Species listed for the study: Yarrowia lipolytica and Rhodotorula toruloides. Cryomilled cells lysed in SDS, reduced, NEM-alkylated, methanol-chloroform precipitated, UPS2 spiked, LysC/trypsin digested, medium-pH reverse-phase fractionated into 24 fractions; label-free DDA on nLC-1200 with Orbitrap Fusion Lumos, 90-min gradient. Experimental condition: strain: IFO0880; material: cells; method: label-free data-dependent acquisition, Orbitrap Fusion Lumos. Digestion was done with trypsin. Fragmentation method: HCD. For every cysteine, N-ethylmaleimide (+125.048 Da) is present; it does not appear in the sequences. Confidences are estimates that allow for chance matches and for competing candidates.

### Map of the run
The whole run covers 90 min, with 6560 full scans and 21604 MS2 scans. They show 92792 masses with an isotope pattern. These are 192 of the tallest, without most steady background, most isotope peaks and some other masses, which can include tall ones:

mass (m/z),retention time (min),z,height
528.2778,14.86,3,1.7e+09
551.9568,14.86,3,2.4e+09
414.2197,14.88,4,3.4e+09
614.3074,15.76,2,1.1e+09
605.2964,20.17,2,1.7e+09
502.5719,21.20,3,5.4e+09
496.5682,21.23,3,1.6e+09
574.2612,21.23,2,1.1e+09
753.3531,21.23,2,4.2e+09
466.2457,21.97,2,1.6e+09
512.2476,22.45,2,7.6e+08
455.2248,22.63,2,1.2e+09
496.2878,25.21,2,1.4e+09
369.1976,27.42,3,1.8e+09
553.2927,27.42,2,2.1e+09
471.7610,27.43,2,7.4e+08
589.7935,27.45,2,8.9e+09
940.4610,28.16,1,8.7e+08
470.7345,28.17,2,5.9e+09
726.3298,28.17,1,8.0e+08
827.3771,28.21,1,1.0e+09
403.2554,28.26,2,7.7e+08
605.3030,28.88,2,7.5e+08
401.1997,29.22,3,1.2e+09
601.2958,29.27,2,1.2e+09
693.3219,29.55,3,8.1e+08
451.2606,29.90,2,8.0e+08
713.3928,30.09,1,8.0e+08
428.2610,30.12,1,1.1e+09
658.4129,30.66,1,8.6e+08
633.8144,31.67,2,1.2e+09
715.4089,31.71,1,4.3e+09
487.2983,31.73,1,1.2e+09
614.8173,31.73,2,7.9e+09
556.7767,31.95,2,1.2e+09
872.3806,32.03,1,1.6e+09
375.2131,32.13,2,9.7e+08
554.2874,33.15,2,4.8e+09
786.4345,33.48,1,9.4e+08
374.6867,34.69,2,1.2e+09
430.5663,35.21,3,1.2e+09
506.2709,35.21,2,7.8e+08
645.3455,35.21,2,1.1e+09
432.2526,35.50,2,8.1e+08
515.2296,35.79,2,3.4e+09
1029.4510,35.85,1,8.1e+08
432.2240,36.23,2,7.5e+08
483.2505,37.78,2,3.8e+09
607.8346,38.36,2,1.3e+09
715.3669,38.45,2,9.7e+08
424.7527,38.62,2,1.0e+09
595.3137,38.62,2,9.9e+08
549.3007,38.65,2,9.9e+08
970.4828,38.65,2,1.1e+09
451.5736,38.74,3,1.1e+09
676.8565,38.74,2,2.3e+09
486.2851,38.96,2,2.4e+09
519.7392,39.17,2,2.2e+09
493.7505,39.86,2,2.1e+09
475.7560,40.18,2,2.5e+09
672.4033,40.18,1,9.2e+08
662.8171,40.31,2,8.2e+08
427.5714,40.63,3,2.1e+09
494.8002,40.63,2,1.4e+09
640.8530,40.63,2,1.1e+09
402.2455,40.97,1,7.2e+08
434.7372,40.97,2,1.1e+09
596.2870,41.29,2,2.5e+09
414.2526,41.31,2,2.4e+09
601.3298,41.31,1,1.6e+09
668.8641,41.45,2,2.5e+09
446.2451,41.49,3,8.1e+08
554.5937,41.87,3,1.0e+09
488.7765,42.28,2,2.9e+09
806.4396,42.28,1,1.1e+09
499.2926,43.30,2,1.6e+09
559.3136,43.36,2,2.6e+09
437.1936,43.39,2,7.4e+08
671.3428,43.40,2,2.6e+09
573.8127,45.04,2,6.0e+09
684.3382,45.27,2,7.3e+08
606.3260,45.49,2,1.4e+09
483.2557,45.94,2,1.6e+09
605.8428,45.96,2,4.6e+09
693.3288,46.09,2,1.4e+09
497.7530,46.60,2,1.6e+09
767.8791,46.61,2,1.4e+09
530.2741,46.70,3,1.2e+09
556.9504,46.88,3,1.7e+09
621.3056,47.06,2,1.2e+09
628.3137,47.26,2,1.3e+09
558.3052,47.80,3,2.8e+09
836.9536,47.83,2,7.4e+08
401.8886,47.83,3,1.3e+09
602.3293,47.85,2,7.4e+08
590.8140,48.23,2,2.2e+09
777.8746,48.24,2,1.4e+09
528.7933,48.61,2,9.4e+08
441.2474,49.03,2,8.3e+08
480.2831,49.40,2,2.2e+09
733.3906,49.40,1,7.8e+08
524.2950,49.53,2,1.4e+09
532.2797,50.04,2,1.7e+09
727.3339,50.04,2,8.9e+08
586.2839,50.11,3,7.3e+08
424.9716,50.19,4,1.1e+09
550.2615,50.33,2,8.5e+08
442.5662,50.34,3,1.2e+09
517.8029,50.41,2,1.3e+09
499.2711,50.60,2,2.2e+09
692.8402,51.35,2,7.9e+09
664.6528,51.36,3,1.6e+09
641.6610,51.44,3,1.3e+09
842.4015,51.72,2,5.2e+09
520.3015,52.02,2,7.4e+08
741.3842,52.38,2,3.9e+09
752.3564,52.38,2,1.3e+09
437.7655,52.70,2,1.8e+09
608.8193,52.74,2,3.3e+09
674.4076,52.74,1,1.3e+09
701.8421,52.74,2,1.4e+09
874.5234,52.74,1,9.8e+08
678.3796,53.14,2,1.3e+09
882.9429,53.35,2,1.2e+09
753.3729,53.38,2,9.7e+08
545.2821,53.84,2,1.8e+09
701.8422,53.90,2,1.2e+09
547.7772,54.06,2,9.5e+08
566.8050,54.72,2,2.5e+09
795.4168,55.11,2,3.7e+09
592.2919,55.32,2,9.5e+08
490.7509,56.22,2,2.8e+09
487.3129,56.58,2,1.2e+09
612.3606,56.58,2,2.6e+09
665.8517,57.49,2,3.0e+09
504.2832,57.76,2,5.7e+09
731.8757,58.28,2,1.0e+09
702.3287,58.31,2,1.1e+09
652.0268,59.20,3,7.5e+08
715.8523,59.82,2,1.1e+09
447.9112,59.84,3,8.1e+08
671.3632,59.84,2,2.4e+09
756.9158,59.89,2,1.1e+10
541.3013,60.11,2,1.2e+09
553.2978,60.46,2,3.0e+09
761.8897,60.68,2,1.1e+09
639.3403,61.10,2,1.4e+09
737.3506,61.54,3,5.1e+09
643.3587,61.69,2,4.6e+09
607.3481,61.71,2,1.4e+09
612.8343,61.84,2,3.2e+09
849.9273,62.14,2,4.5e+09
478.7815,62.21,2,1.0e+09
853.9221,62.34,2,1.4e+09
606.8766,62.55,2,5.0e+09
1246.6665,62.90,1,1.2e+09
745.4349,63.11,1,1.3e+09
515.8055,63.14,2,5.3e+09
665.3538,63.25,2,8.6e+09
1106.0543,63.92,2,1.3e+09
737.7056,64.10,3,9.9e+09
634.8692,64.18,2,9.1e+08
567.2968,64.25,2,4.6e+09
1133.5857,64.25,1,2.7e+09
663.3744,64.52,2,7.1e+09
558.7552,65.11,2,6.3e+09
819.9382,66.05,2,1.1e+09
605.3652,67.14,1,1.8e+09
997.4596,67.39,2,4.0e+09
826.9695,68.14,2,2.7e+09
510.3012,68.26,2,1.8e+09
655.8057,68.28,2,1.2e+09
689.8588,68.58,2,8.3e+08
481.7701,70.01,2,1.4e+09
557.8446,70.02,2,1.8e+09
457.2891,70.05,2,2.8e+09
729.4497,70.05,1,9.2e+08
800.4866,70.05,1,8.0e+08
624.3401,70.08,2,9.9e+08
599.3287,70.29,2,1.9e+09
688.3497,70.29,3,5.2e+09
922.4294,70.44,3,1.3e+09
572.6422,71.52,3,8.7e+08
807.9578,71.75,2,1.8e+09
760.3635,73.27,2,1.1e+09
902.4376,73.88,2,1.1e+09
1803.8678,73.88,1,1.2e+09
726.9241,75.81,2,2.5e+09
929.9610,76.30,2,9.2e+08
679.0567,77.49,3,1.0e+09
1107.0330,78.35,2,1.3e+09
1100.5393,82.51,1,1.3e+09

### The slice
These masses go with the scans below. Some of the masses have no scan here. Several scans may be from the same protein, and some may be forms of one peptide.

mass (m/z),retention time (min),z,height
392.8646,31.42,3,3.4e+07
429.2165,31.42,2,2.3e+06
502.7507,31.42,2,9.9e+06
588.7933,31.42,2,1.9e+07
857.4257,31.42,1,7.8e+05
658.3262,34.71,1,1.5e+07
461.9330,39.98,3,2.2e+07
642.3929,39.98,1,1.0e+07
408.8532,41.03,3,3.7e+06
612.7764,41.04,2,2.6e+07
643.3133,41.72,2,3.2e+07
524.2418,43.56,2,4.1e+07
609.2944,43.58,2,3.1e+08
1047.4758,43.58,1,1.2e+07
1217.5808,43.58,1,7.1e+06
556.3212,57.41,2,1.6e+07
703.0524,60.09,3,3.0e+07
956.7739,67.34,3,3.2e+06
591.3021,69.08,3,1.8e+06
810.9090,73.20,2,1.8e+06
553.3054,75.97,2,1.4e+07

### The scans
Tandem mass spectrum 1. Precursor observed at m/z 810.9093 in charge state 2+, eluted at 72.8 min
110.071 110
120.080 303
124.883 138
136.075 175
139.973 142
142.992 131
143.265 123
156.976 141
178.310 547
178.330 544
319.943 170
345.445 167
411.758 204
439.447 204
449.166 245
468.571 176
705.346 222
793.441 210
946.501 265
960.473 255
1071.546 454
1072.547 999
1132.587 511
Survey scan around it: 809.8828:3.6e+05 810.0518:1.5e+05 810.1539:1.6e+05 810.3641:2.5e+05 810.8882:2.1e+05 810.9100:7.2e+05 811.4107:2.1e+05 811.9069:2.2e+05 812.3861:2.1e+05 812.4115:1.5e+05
Call: unknown

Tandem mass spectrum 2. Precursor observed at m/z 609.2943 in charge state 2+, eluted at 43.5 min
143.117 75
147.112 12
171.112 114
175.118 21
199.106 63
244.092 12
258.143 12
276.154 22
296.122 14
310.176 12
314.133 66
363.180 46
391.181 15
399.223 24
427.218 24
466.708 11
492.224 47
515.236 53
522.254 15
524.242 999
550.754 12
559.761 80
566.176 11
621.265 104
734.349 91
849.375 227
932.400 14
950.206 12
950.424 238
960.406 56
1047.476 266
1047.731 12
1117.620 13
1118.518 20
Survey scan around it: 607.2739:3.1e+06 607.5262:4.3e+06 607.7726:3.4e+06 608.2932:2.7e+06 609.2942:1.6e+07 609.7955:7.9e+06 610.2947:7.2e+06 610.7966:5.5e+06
Call: VAPTDIEEGMR (99%)
Matched peaks:
ion	m/z
y9 2+	524.242
y9	1047.476
y8	950.424
y7	849.375
b2	171.112
y5	621.265
y6	734.349
y10 2+	559.761
a2	143.117
PTD internal	314.133
PT internal	199.106
y9-H2O 2+	515.236
y4	492.224
y3	363.180
PTDI internal	427.218
y1	175.118
y10	1118.518
PTD-H2O internal	296.122
y10-H2O 2+	550.754
y8-H2O 2+	466.708

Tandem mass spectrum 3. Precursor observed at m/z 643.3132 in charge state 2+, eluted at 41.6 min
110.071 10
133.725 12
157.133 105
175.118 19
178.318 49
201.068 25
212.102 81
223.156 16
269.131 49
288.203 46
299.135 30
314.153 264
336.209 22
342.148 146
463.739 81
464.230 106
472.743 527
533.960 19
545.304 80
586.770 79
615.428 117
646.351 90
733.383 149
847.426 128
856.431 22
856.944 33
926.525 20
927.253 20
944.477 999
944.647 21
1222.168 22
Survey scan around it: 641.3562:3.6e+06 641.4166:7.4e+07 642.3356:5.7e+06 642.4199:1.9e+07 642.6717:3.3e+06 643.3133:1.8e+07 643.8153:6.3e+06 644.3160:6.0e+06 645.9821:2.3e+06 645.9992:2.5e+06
Call: LCPNSTGAELR (99%)
Matched peaks:
ion	m/z
y9	944.477
y9 2+	472.743
a2	314.153
y7	733.383
b2	342.148
y8	847.426
y9-NH3 2+	464.230
y6	646.351
PN internal	212.102
y9-H2O 2+	463.739
y5	545.304
y10 2+	586.770
y2	288.203
PNS internal	299.135
y1	175.118

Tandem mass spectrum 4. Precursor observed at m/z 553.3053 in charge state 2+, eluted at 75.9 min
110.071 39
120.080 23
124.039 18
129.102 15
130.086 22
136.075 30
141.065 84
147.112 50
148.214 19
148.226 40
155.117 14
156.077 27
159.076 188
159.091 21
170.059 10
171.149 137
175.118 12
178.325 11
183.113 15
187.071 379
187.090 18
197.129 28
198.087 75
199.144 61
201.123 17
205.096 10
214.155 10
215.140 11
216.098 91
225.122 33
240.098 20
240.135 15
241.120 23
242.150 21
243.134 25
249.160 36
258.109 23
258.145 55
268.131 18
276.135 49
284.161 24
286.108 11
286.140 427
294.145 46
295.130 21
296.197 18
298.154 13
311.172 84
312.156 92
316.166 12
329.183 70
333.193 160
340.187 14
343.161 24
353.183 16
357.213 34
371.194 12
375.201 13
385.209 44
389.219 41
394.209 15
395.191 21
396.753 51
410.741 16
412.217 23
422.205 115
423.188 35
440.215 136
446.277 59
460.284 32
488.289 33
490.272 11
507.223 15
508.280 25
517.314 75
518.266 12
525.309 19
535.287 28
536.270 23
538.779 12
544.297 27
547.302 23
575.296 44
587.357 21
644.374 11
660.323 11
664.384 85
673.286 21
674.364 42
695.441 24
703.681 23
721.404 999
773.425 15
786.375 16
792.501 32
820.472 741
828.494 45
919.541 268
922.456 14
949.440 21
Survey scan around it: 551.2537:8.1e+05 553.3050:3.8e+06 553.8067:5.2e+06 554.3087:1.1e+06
Call: GEVVGFALWK (99%)
Matched peaks:
ion	m/z
y6	721.404
y7	820.472
b3	286.140
b2	187.071
y8	919.541
a2	159.076
y2	333.193
VV-CO internal	171.149
y5	664.384
y4	517.314
VV internal	199.144
y3	446.277
a3	258.145
y1	147.112
GFA internal	276.135
b4	385.209
GFAL internal	389.219
a4	357.213
prec-H2O 2+	544.297
immonium F	120.080
y1-NH3	130.086
immonium W	159.091
b3-H2O	268.131
y7 2+	410.741
b8	773.425
y1-H2O	129.102
VGFA internal	375.201
y2-NH3	316.166
GF internal	205.096

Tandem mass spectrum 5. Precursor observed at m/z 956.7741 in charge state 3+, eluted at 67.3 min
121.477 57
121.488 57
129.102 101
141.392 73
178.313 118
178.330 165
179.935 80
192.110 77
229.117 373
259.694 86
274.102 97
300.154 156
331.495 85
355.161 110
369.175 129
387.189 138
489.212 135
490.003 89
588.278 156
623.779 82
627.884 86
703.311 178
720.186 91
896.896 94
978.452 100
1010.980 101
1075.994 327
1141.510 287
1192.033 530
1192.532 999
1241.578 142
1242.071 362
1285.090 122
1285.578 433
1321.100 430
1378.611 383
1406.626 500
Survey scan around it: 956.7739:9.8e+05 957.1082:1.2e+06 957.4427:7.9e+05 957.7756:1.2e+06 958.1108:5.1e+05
Call: IDASVTMMQVEEKPDVTYQDVGGCK (90%)
Matched peaks:
ion	m/z
y20 2+ isotope	1192.532
y20 2+	1192.033
y12	1406.626
b2	229.117
y21 2+ isotope	1242.071
y18 2+	1075.994
y19 2+	1141.510
y6	703.311
b3	300.154
y5	588.278
y21 2+	1241.578
b4	387.189
y4	489.212
b4-H2O	369.175
y22 2+	1285.090
b18-NH3 2+	1010.980
y1-H2O	129.102
DAS internal	274.102
y15 2+	896.896

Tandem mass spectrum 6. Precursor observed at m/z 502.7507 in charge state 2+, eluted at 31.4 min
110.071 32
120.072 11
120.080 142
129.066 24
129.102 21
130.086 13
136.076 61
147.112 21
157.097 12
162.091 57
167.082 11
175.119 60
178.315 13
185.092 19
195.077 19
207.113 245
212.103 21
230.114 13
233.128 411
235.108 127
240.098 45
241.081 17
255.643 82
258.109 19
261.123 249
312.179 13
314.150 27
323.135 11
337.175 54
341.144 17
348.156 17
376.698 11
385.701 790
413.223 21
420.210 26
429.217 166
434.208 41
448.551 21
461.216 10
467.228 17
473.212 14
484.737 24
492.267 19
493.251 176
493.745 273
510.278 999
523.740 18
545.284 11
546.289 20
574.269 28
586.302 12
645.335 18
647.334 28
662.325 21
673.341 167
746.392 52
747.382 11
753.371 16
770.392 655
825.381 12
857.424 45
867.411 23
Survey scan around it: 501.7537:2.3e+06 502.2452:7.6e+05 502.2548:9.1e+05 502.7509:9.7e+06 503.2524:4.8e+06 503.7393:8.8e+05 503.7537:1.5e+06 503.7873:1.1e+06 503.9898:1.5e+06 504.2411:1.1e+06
Call: FSPYPTHR (99%)
Matched peaks:
ion	m/z
y4	510.278
y6 2+	385.701
y6	770.392
PY-CO internal	233.128
prec-H2O 2+	493.745
PY internal	261.123
a2	207.113
y4-NH3	493.251
y5	673.341
y7 2+	429.217
immonium F	120.080
b2	235.108
y4 2+	255.643
immonium Y	136.076
y1	175.119
y5 2+	337.175
y7	857.424
immonium H	110.071
b5-H2O	574.269
b3-H2O	314.150
y7-H2O 2+	420.210
y3	413.223
SP internal	185.092
y4-H2O	492.267
SPY internal	348.156
y6-NH3	753.371
y2	312.179
SP-CO internal	157.097
y6-H2O 2+	376.698
SP-H2O internal	167.082

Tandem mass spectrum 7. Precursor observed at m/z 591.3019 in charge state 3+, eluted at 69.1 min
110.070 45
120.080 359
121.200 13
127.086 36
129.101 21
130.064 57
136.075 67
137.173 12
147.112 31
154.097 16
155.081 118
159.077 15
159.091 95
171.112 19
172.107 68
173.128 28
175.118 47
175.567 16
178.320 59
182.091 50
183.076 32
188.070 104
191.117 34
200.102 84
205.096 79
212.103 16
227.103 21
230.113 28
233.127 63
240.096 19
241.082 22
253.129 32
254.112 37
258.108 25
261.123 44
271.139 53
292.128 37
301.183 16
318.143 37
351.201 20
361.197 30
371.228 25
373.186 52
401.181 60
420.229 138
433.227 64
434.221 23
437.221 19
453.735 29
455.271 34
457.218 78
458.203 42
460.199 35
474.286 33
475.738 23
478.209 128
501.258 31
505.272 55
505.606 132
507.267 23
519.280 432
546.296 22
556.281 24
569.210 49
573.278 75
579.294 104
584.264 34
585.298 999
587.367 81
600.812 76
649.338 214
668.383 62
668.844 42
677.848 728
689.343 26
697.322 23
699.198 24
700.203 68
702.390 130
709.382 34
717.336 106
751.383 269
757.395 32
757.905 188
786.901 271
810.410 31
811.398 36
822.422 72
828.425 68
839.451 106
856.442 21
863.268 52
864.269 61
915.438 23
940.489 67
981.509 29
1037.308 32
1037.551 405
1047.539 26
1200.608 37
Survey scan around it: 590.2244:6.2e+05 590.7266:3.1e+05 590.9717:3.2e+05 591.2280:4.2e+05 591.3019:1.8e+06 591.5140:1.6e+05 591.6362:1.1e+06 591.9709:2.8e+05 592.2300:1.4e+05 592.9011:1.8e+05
Call: QAAFGPYPTHDLLWR (99%)
Matched peaks:
ion	m/z
prec-H2O 3+	585.298
y11 2+	677.848
y8 2+	519.280
y8	1037.551
immonium F	120.080
y13 2+	786.901
y12 2+	751.383
y10 2+	649.338
y6 2+	420.229
y5	702.390
GP internal	155.081
b7-H2O	717.336
y6	839.451
immonium W	159.091
b2	200.102
y4	587.367
FG internal	205.096
b5-H2O	457.218
y9 2+	600.812
y14 2+	822.422
a2	172.107
y7	940.489
immonium Y	136.075
PY-CO internal	233.127
b4-NH3	401.181
b3	271.139
AFGP internal	373.186
b2-H2O	182.091
y1	175.118
immonium H	110.070
PY internal	261.123
y11-H2O 2+	668.844
b5-NH3	458.203
y9	1200.608
GPY internal	318.143
b3-NH3	254.112
GP-CO internal	127.086
b11-H2O 2+	584.264
y3	474.286
b2-NH3	183.076
b3-H2O	253.129
y12 3+	501.258
y2	361.197
b9-H2O	915.438

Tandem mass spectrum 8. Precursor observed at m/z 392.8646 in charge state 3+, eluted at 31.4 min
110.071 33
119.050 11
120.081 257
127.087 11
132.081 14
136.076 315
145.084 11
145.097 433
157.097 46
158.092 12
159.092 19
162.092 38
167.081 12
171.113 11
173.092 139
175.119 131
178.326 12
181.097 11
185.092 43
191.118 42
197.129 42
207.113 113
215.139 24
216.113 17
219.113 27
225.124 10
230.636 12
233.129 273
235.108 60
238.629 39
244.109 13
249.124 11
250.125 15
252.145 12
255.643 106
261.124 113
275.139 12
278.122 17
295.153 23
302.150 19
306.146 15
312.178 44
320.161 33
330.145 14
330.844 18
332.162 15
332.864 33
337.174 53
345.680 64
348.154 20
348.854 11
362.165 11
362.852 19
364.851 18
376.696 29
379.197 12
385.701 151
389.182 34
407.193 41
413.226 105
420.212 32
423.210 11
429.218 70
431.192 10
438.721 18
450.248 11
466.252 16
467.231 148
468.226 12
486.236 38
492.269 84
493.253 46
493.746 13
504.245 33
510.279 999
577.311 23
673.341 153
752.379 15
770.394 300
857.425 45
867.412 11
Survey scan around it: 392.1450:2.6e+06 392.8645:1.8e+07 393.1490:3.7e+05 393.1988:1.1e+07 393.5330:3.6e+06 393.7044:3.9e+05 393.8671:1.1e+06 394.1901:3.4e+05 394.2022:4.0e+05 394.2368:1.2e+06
Compared with scan 6, this peptide measures about 172.09 Da heavier. The two peak together, so the shorter may have broken off the longer in the ion source. The peaks in common include that scan's y4, y4 2+, y5, y5 2+, y6, y6 2+, y7 and y7 2+. Moved by the same mass: that scan's b2 to 407.193 (b4 here).
Call: TAFSPYPTHR (99%)
Matched peaks:
ion	m/z
y4	510.279
a2	145.097
immonium Y	136.076
y6	770.394
PY-CO internal	233.129
immonium F	120.081
y5	673.341
y6 2+	385.701
b2	173.092
y1	175.119
PY internal	261.124
FS-CO internal	207.113
y4 2+	255.643
y3	413.226
y4-H2O	492.269
y7 2+	429.218
FS internal	235.108
y5 2+	337.174
y4-NH3	493.253
SP-CO internal	157.097
y7	857.425
y2	312.178
SP internal	185.092
AF-CO internal	191.118
b4	407.193
b5-H2O	486.236
b4-H2O	389.182
immonium H	110.071
b3	320.161
b5	504.245
y7-H2O 2+	420.212
y6-H2O 2+	376.696
AF internal	219.113
y2-NH3	295.153
SPY internal	348.154
b3-H2O	302.150
y6-H2O	752.379
AFS internal	306.146
FSP internal	332.162
SPY-H2O internal	330.145
y8-H2O 2+	493.746
y1-NH3	158.092
SP-H2O internal	167.081
a4	379.197

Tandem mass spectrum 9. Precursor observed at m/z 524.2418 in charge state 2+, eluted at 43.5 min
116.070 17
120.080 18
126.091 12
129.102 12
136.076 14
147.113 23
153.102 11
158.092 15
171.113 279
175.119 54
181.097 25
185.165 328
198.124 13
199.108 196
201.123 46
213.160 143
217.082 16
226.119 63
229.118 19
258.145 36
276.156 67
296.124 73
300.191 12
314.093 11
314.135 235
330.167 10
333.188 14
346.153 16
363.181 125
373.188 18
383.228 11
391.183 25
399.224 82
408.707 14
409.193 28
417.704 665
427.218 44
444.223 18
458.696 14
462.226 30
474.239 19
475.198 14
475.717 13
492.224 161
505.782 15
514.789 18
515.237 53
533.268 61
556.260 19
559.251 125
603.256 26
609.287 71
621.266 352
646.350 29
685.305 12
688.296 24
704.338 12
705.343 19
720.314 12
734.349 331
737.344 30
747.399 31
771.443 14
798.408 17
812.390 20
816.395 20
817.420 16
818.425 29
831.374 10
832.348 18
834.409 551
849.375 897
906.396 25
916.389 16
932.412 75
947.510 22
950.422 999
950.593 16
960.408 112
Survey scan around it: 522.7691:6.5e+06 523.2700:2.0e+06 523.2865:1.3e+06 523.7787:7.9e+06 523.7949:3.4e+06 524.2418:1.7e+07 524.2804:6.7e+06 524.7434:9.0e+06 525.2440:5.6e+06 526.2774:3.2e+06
Against scan 2, the neutral mass is about 170.11 Da lighter. The two peak together, so the shorter may have broken off the longer in the ion source. The peaks in common include scan 2's y1, y3, y4, y5, y6, y7 and y8.
Call: PTDIEEGMR (99%)
Matched peaks:
ion	m/z
y8	950.422
y7	849.375
y5	621.266
y6	734.349
a2	171.113
b3	314.135
b2	199.108
y4	492.224
y3	363.181
a4	399.224
y8-H2O	932.412
b3-H2O	296.124
y1	175.119
prec-H2O 2+	515.237
DI-CO internal	201.123
b4	427.218
y5-H2O	603.256
b2-H2O	181.097
b5	556.260
DI internal	229.118
y7-NH3	832.348
TD internal	217.082
y3-NH3	346.153
y1-NH3	158.092
y4-NH3	475.198
y8 2+	475.717
b6	685.305
TDI internal	330.167
y7-H2O	831.374

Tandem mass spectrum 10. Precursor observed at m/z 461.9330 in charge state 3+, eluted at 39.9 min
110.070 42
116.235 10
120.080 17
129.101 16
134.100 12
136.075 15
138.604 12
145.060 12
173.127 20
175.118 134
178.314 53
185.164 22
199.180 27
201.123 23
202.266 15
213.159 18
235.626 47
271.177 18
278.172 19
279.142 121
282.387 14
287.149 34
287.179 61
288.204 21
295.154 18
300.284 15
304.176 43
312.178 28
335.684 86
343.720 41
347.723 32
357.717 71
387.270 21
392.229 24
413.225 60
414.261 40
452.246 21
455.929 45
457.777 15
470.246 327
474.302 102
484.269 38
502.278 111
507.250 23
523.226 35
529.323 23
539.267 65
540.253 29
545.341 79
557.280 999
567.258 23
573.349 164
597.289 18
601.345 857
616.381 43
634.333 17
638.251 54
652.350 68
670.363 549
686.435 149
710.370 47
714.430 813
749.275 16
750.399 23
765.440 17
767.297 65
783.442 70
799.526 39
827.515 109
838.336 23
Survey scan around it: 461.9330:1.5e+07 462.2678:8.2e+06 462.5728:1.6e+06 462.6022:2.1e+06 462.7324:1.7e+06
Call: FRPTVILSGTHR (99%)
Matched peaks:
ion	m/z
y5	557.280
b5	601.345
b6	714.430
y6	670.363
y4	470.246
a5	573.349
a6	686.435
y1	175.118
y5 2+	279.142
b4	502.278
b7	827.515
y6 2+	335.684
b6 2+	357.717
y7	783.442
y6-H2O	652.350
y5-H2O	539.267
y3	413.225
y4 2+	235.626
prec-H2O 3+	455.929
b2	304.176
immonium H	110.070
b7 2+	414.261
b4-H2O	484.269
b2-NH3	287.149
y5-NH3	540.253
y2	312.178
y7 2+	392.229
TV internal	201.123
VI-CO internal	185.164
TV-CO internal	173.127
VI internal	213.159
y2-NH3	295.154
y7-H2O	765.440
immonium F	120.080
b8 2+	457.777
SG internal	145.060
Further peaks fit a co-eluting peptide: HNEAADEAASVLR [z=3] - y2 288.204, y3 387.270, y4 474.302, b5 523.226, y5 545.341, y6 616.381, b6 638.251, b7 767.297, b8 838.336

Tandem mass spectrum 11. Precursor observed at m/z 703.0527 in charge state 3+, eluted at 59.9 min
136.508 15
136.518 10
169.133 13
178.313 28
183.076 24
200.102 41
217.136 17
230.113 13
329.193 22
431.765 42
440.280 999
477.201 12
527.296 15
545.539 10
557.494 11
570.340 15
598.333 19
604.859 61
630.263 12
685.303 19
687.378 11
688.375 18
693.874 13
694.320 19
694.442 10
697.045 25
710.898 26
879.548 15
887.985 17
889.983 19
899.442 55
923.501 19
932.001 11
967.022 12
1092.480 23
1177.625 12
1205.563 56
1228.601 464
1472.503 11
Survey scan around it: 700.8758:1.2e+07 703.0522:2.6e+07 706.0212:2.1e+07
Call: LMATNRPDTLDPALLRPGR (90%)
Matched peaks:
ion	m/z
y8 2+	440.280
b11	1228.601
y11 2+	604.859
b8	899.442
y8-NH3 2+	431.765
y13 2+	710.898
prec-H2O 3+	697.045
y3	329.193
b16 2+	889.983
y17-NH3 2+	923.501
y16-NH3 2+	887.985
a2	217.136
y8	879.548
b18 2+	967.022
y6-NH3	694.442

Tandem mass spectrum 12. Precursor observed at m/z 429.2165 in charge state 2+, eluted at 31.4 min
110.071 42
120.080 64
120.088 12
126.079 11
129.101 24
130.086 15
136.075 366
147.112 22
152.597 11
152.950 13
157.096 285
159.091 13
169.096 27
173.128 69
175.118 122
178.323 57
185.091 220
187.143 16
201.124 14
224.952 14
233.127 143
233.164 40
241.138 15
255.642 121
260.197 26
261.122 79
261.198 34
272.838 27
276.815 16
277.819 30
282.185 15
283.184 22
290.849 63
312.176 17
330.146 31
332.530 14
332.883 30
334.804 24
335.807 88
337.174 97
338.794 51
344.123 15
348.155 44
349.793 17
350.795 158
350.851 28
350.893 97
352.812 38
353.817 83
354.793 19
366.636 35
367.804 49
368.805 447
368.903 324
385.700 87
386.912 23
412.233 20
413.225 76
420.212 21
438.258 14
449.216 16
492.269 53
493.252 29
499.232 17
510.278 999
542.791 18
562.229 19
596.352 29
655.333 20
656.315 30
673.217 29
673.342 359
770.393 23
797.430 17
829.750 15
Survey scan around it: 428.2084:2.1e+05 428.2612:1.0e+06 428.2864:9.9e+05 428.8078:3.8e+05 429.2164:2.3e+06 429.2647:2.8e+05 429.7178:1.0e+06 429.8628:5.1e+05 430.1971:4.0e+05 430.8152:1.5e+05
Against scan 6, the neutral mass is about 147.07 Da lighter. The two peak together, so the shorter may have broken off the longer in the ion source. Shared peaks include that scan's y2, y3, y4, y4 2+, y5, y5 2+, y6 and y6 2+.
Call: SPYPTHR (99%)
Matched peaks:
ion	m/z
y4	510.278
immonium Y	136.075
y5	673.342
a2	157.096
b2	185.091
PY-CO internal	233.127
y1	175.118
y4 2+	255.642
y5 2+	337.174
y6 2+	385.700
PY internal	261.122
y3	413.225
y4-H2O	492.269
b3	348.155
immonium H	110.071
b3-H2O	330.146
y5-NH3	656.315
y4-NH3	493.252
y6	770.393
prec-H2O 2+	420.212
y5-H2O	655.333
YPTH internal	499.232
y2	312.176

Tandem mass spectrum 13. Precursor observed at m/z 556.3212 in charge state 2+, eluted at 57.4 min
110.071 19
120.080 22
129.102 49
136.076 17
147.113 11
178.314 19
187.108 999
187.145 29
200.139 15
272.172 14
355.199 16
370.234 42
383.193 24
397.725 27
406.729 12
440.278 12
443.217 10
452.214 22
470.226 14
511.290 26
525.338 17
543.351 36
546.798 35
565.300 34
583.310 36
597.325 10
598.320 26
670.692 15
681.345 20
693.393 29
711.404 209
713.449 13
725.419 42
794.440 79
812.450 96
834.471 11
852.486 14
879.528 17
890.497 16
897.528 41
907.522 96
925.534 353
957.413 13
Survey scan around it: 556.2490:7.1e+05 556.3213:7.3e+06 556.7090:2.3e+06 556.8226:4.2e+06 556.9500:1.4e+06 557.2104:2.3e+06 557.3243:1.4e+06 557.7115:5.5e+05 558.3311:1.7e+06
Call: TLKPDGISIPA (75%)
Matched peaks:
ion	m/z
y2	187.108
b9	925.534
b9-H2O	907.522
b8	812.450
b8-H2O	794.440
b7	725.419
PDGISI internal	583.310
a2	187.145
b8-H2O 2+	397.725
PDGI internal	383.193
PDGIS internal	470.226
b8 2+	406.729

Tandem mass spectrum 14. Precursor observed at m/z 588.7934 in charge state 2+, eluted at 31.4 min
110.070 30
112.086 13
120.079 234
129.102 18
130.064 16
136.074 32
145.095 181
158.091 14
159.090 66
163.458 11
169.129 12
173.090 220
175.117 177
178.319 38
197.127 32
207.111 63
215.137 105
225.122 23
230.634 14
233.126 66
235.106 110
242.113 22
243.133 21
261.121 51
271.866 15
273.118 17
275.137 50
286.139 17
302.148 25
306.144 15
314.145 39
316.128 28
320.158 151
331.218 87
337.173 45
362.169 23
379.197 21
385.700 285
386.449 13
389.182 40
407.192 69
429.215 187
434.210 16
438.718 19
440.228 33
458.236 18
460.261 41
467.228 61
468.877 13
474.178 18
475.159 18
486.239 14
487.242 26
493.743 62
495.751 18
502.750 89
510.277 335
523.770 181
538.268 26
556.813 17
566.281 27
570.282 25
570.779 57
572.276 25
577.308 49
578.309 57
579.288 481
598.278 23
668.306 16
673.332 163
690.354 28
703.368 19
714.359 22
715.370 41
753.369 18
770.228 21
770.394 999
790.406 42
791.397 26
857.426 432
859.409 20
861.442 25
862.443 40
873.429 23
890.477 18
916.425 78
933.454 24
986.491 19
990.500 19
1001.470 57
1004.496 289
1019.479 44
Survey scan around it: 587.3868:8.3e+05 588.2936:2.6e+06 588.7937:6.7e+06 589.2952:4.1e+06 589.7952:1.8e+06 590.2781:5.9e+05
Same neutral mass as scan 8, in a different charge state and at about the same time. Recurring here: scan 8's y1, y4, y5, y5 2+, y6, y6 2+, y7 and y7 2+.
Call: TAFSPYPTHR (99%)
Matched peaks:
ion	m/z
y6	770.394
y7	857.426
y4	510.277
y8	1004.496
y6 2+	385.700
immonium F	120.079
b2	173.090
y7 2+	429.215
a2	145.095
y1	175.117
y5	673.332
b3	320.158
FS internal	235.106
y8 2+	502.750
b4	407.192
PY-CO internal	233.126
FS-CO internal	207.111
y8-H2O 2+	493.743
PY internal	261.121
y5 2+	337.173
b4-H2O	389.182
immonium Y	136.074
immonium H	110.070
y9 2+	538.268
b3-H2O	302.148
YPT internal	362.169
a4	379.197
y8-H2O	986.491
y6-NH3	753.369
AFS internal	306.144
y1-NH3	158.091
b5-H2O	486.239
immonium R-NH3	112.086

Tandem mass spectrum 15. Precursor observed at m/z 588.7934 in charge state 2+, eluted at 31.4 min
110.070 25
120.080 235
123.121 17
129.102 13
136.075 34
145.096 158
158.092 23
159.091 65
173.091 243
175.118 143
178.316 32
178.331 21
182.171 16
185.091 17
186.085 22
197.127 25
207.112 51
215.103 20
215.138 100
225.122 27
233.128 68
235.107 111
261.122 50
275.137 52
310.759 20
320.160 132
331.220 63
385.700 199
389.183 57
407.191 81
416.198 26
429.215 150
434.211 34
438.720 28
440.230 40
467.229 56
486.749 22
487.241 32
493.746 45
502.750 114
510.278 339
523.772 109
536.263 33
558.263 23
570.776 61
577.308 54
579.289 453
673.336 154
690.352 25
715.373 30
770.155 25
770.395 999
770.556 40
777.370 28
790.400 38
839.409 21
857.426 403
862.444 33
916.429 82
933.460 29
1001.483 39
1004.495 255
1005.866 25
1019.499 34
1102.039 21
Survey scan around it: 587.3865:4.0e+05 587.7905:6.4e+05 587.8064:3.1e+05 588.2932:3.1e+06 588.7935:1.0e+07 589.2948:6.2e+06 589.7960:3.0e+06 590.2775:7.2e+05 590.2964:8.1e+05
Same precursor as scan 14 and at about the same time. Recurring here: that scan's y4, y5, y6, y6 2+, y7, y7 2+, y8 and y8 2+.
Call: TAFSPYPTHR (99%)
Matched peaks:
ion	m/z
y6	770.395
y7	857.426
y4	510.278
y8	1004.495
b2	173.091
immonium F	120.080
y6 2+	385.700
a2	145.096
y5	673.336
y7 2+	429.215
y1	175.118
b3	320.160
y8 2+	502.750
FS internal	235.107
b4	407.191
PY-CO internal	233.128
b4-H2O	389.183
FS-CO internal	207.112
PY internal	261.122
y8-H2O 2+	493.746
immonium Y	136.075
immonium H	110.070
y1-NH3	158.092
y7-H2O	839.409
SP internal	185.091

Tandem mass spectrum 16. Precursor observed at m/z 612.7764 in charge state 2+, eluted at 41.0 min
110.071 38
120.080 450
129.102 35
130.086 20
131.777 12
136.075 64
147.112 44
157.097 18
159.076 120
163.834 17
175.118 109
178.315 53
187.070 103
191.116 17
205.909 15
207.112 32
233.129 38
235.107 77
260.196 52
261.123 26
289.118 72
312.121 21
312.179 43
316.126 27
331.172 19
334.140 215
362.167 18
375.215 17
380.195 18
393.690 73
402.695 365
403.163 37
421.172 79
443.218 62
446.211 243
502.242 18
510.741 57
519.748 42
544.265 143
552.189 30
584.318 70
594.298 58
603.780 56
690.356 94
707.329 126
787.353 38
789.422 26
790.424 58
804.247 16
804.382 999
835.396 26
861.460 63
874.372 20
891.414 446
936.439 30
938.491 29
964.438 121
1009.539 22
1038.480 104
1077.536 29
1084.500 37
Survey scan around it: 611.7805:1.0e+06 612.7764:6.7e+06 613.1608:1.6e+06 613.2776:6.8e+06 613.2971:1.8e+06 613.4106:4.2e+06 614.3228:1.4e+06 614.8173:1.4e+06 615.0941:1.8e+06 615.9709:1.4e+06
Call: DAFSPYTMHR (99%)
Matched peaks:
ion	m/z
y6	804.382
immonium F	120.080
y7	891.414
y6 2+	402.695
y7 2+	446.211
b3	334.140
y4	544.265
y5	707.329
a2	159.076
y1	175.118
y8	1038.480
b2	187.070
b4	421.172
FS internal	235.107
y6-H2O 2+	393.690
immonium Y	136.075
y3	443.218
y8-H2O 2+	510.741
y2	312.179
y8 2+	519.748
y6-NH3	787.353
PY-CO internal	233.129
immonium H	110.071
b4-H2O	403.163
FS-CO internal	207.112
b3-H2O	316.126
PY internal	261.123

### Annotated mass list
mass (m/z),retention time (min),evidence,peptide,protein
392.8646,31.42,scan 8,TAFSPYPTHR,BY PROTMAP: gi|472585471|gb|EMS23025.1| acetyltransferase GNAT family [Rhodosporidium toruloides NP11] gi|647399415|emb|CDR44166.1| RHTO0S09e00760g1_1 [Rhodosporidium toruloides] (A0A0K3CMN7)
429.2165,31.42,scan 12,SPYPTHR,BY PROTMAP: gi|472585471|gb|EMS23025.1| acetyltransferase GNAT family [Rhodosporidium toruloides NP11] gi|647399415|emb|CDR44166.1| RHTO0S09e00760g1_1 [Rhodosporidium toruloides] (A0A0K3CMN7)
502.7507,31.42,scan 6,FSPYPTHR,BY PROTMAP: gi|472585471|gb|EMS23025.1| acetyltransferase GNAT family [Rhodosporidium toruloides NP11] gi|647399415|emb|CDR44166.1| RHTO0S09e00760g1_1 [Rhodosporidium toruloides] (A0A0K3CMN7)
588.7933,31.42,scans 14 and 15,TAFSPYPTHR,BY PROTMAP: gi|472585471|gb|EMS23025.1| acetyltransferase GNAT family [Rhodosporidium toruloides NP11] gi|647399415|emb|CDR44166.1| RHTO0S09e00760g1_1 [Rhodosporidium toruloides] (A0A0K3CMN7)
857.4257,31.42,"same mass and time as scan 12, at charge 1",SPYPTHR,BY PROTMAP: gi|472585471|gb|EMS23025.1| acetyltransferase GNAT family [Rhodosporidium toruloides NP11] gi|647399415|emb|CDR44166.1| RHTO0S09e00760g1_1 [Rhodosporidium toruloides] (A0A0K3CMN7)
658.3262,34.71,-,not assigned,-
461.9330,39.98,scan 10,FRPTVILSGTHR,Protein arginine N-methyltransferase (A0A0K3CC19)
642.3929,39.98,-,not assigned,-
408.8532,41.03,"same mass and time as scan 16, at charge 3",DAFSPYTMHR,BY PROTMAP: gi|472585471|gb|EMS23025.1| acetyltransferase GNAT family [Rhodosporidium toruloides NP11] gi|647399415|emb|CDR44166.1| RHTO0S09e00760g1_1 [Rhodosporidium toruloides] (A0A0K3CMN7)
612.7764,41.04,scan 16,DAFSPYTMHR,BY PROTMAP: gi|472585471|gb|EMS23025.1| acetyltransferase GNAT family [Rhodosporidium toruloides NP11] gi|647399415|emb|CDR44166.1| RHTO0S09e00760g1_1 [Rhodosporidium toruloides] (A0A0K3CMN7)
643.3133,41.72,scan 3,LCPNSTGAELR,26S proteasome regulatory subunit 7 homolog (A0A2T0A6J9)
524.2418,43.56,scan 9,PTDIEEGMR,26S proteasome regulatory subunit 7 homolog (A0A2T0A6J9)
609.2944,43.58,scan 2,VAPTDIEEGMR,26S proteasome regulatory subunit 7 homolog (A0A2T0A6J9)
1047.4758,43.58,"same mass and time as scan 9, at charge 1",PTDIEEGMR,26S proteasome regulatory subunit 7 homolog (A0A2T0A6J9)
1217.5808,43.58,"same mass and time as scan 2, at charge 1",VAPTDIEEGMR,26S proteasome regulatory subunit 7 homolog (A0A2T0A6J9)
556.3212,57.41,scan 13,TLKPDGISIPA (uncertain),"Protein arginine N-methyltransferase (A0A0K3CC19), if the peptide is right"
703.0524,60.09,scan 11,LMATNRPDTLDPALLRPGR,26S proteasome regulatory subunit 7 homolog (A0A2T0A6J9)
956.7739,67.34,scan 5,IDASVTMMQVEEKPDVTYQDVGGCK,26S proteasome regulatory subunit 7 homolog (A0A2T0A6J9)
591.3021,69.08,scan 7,QAAFGPYPTHDLLWR,BY PROTMAP: gi|472585471|gb|EMS23025.1| acetyltransferase GNAT family [Rhodosporidium toruloides NP11] gi|647399415|emb|CDR44166.1| RHTO0S09e00760g1_1 [Rhodosporidium toruloides] (A0A0K3CMN7)
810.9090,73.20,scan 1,not assigned,-
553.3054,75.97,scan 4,GEVVGFALWK,BY PROTMAP: gi|472585471|gb|EMS23025.1| acetyltransferase GNAT family [Rhodosporidium toruloides NP11] gi|647399415|emb|CDR44166.1| RHTO0S09e00760g1_1 [Rhodosporidium toruloides] (A0A0K3CMN7)

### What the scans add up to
- Scans 2, 3, 5, 9 and 11: 5 peptides of 26S proteasome regulatory subunit 7 homolog (AAT19DRAFT_15192, A0A2T0A6J9). These scans cover residues 145-155, 173-197, 334-352 and 392-402 of its 449 residues.
- Scans 4, 6, 7, 8, 12, 14, 15 and 16: 6 peptides of BY PROTMAP: gi|472585471|gb|EMS23025.1| acetyltransferase GNAT family [Rhodosporidium toruloides NP11] gi|647399415|emb|CDR44166.1| RHTO0S09e00760g1_1 [Rhodosporidium toruloides] (FGENESH: predicted gene_11.304, A0A0K3CMN7). These scans cover residues 22-36, 233-242, 280-289 and 437-446 of its 623 residues.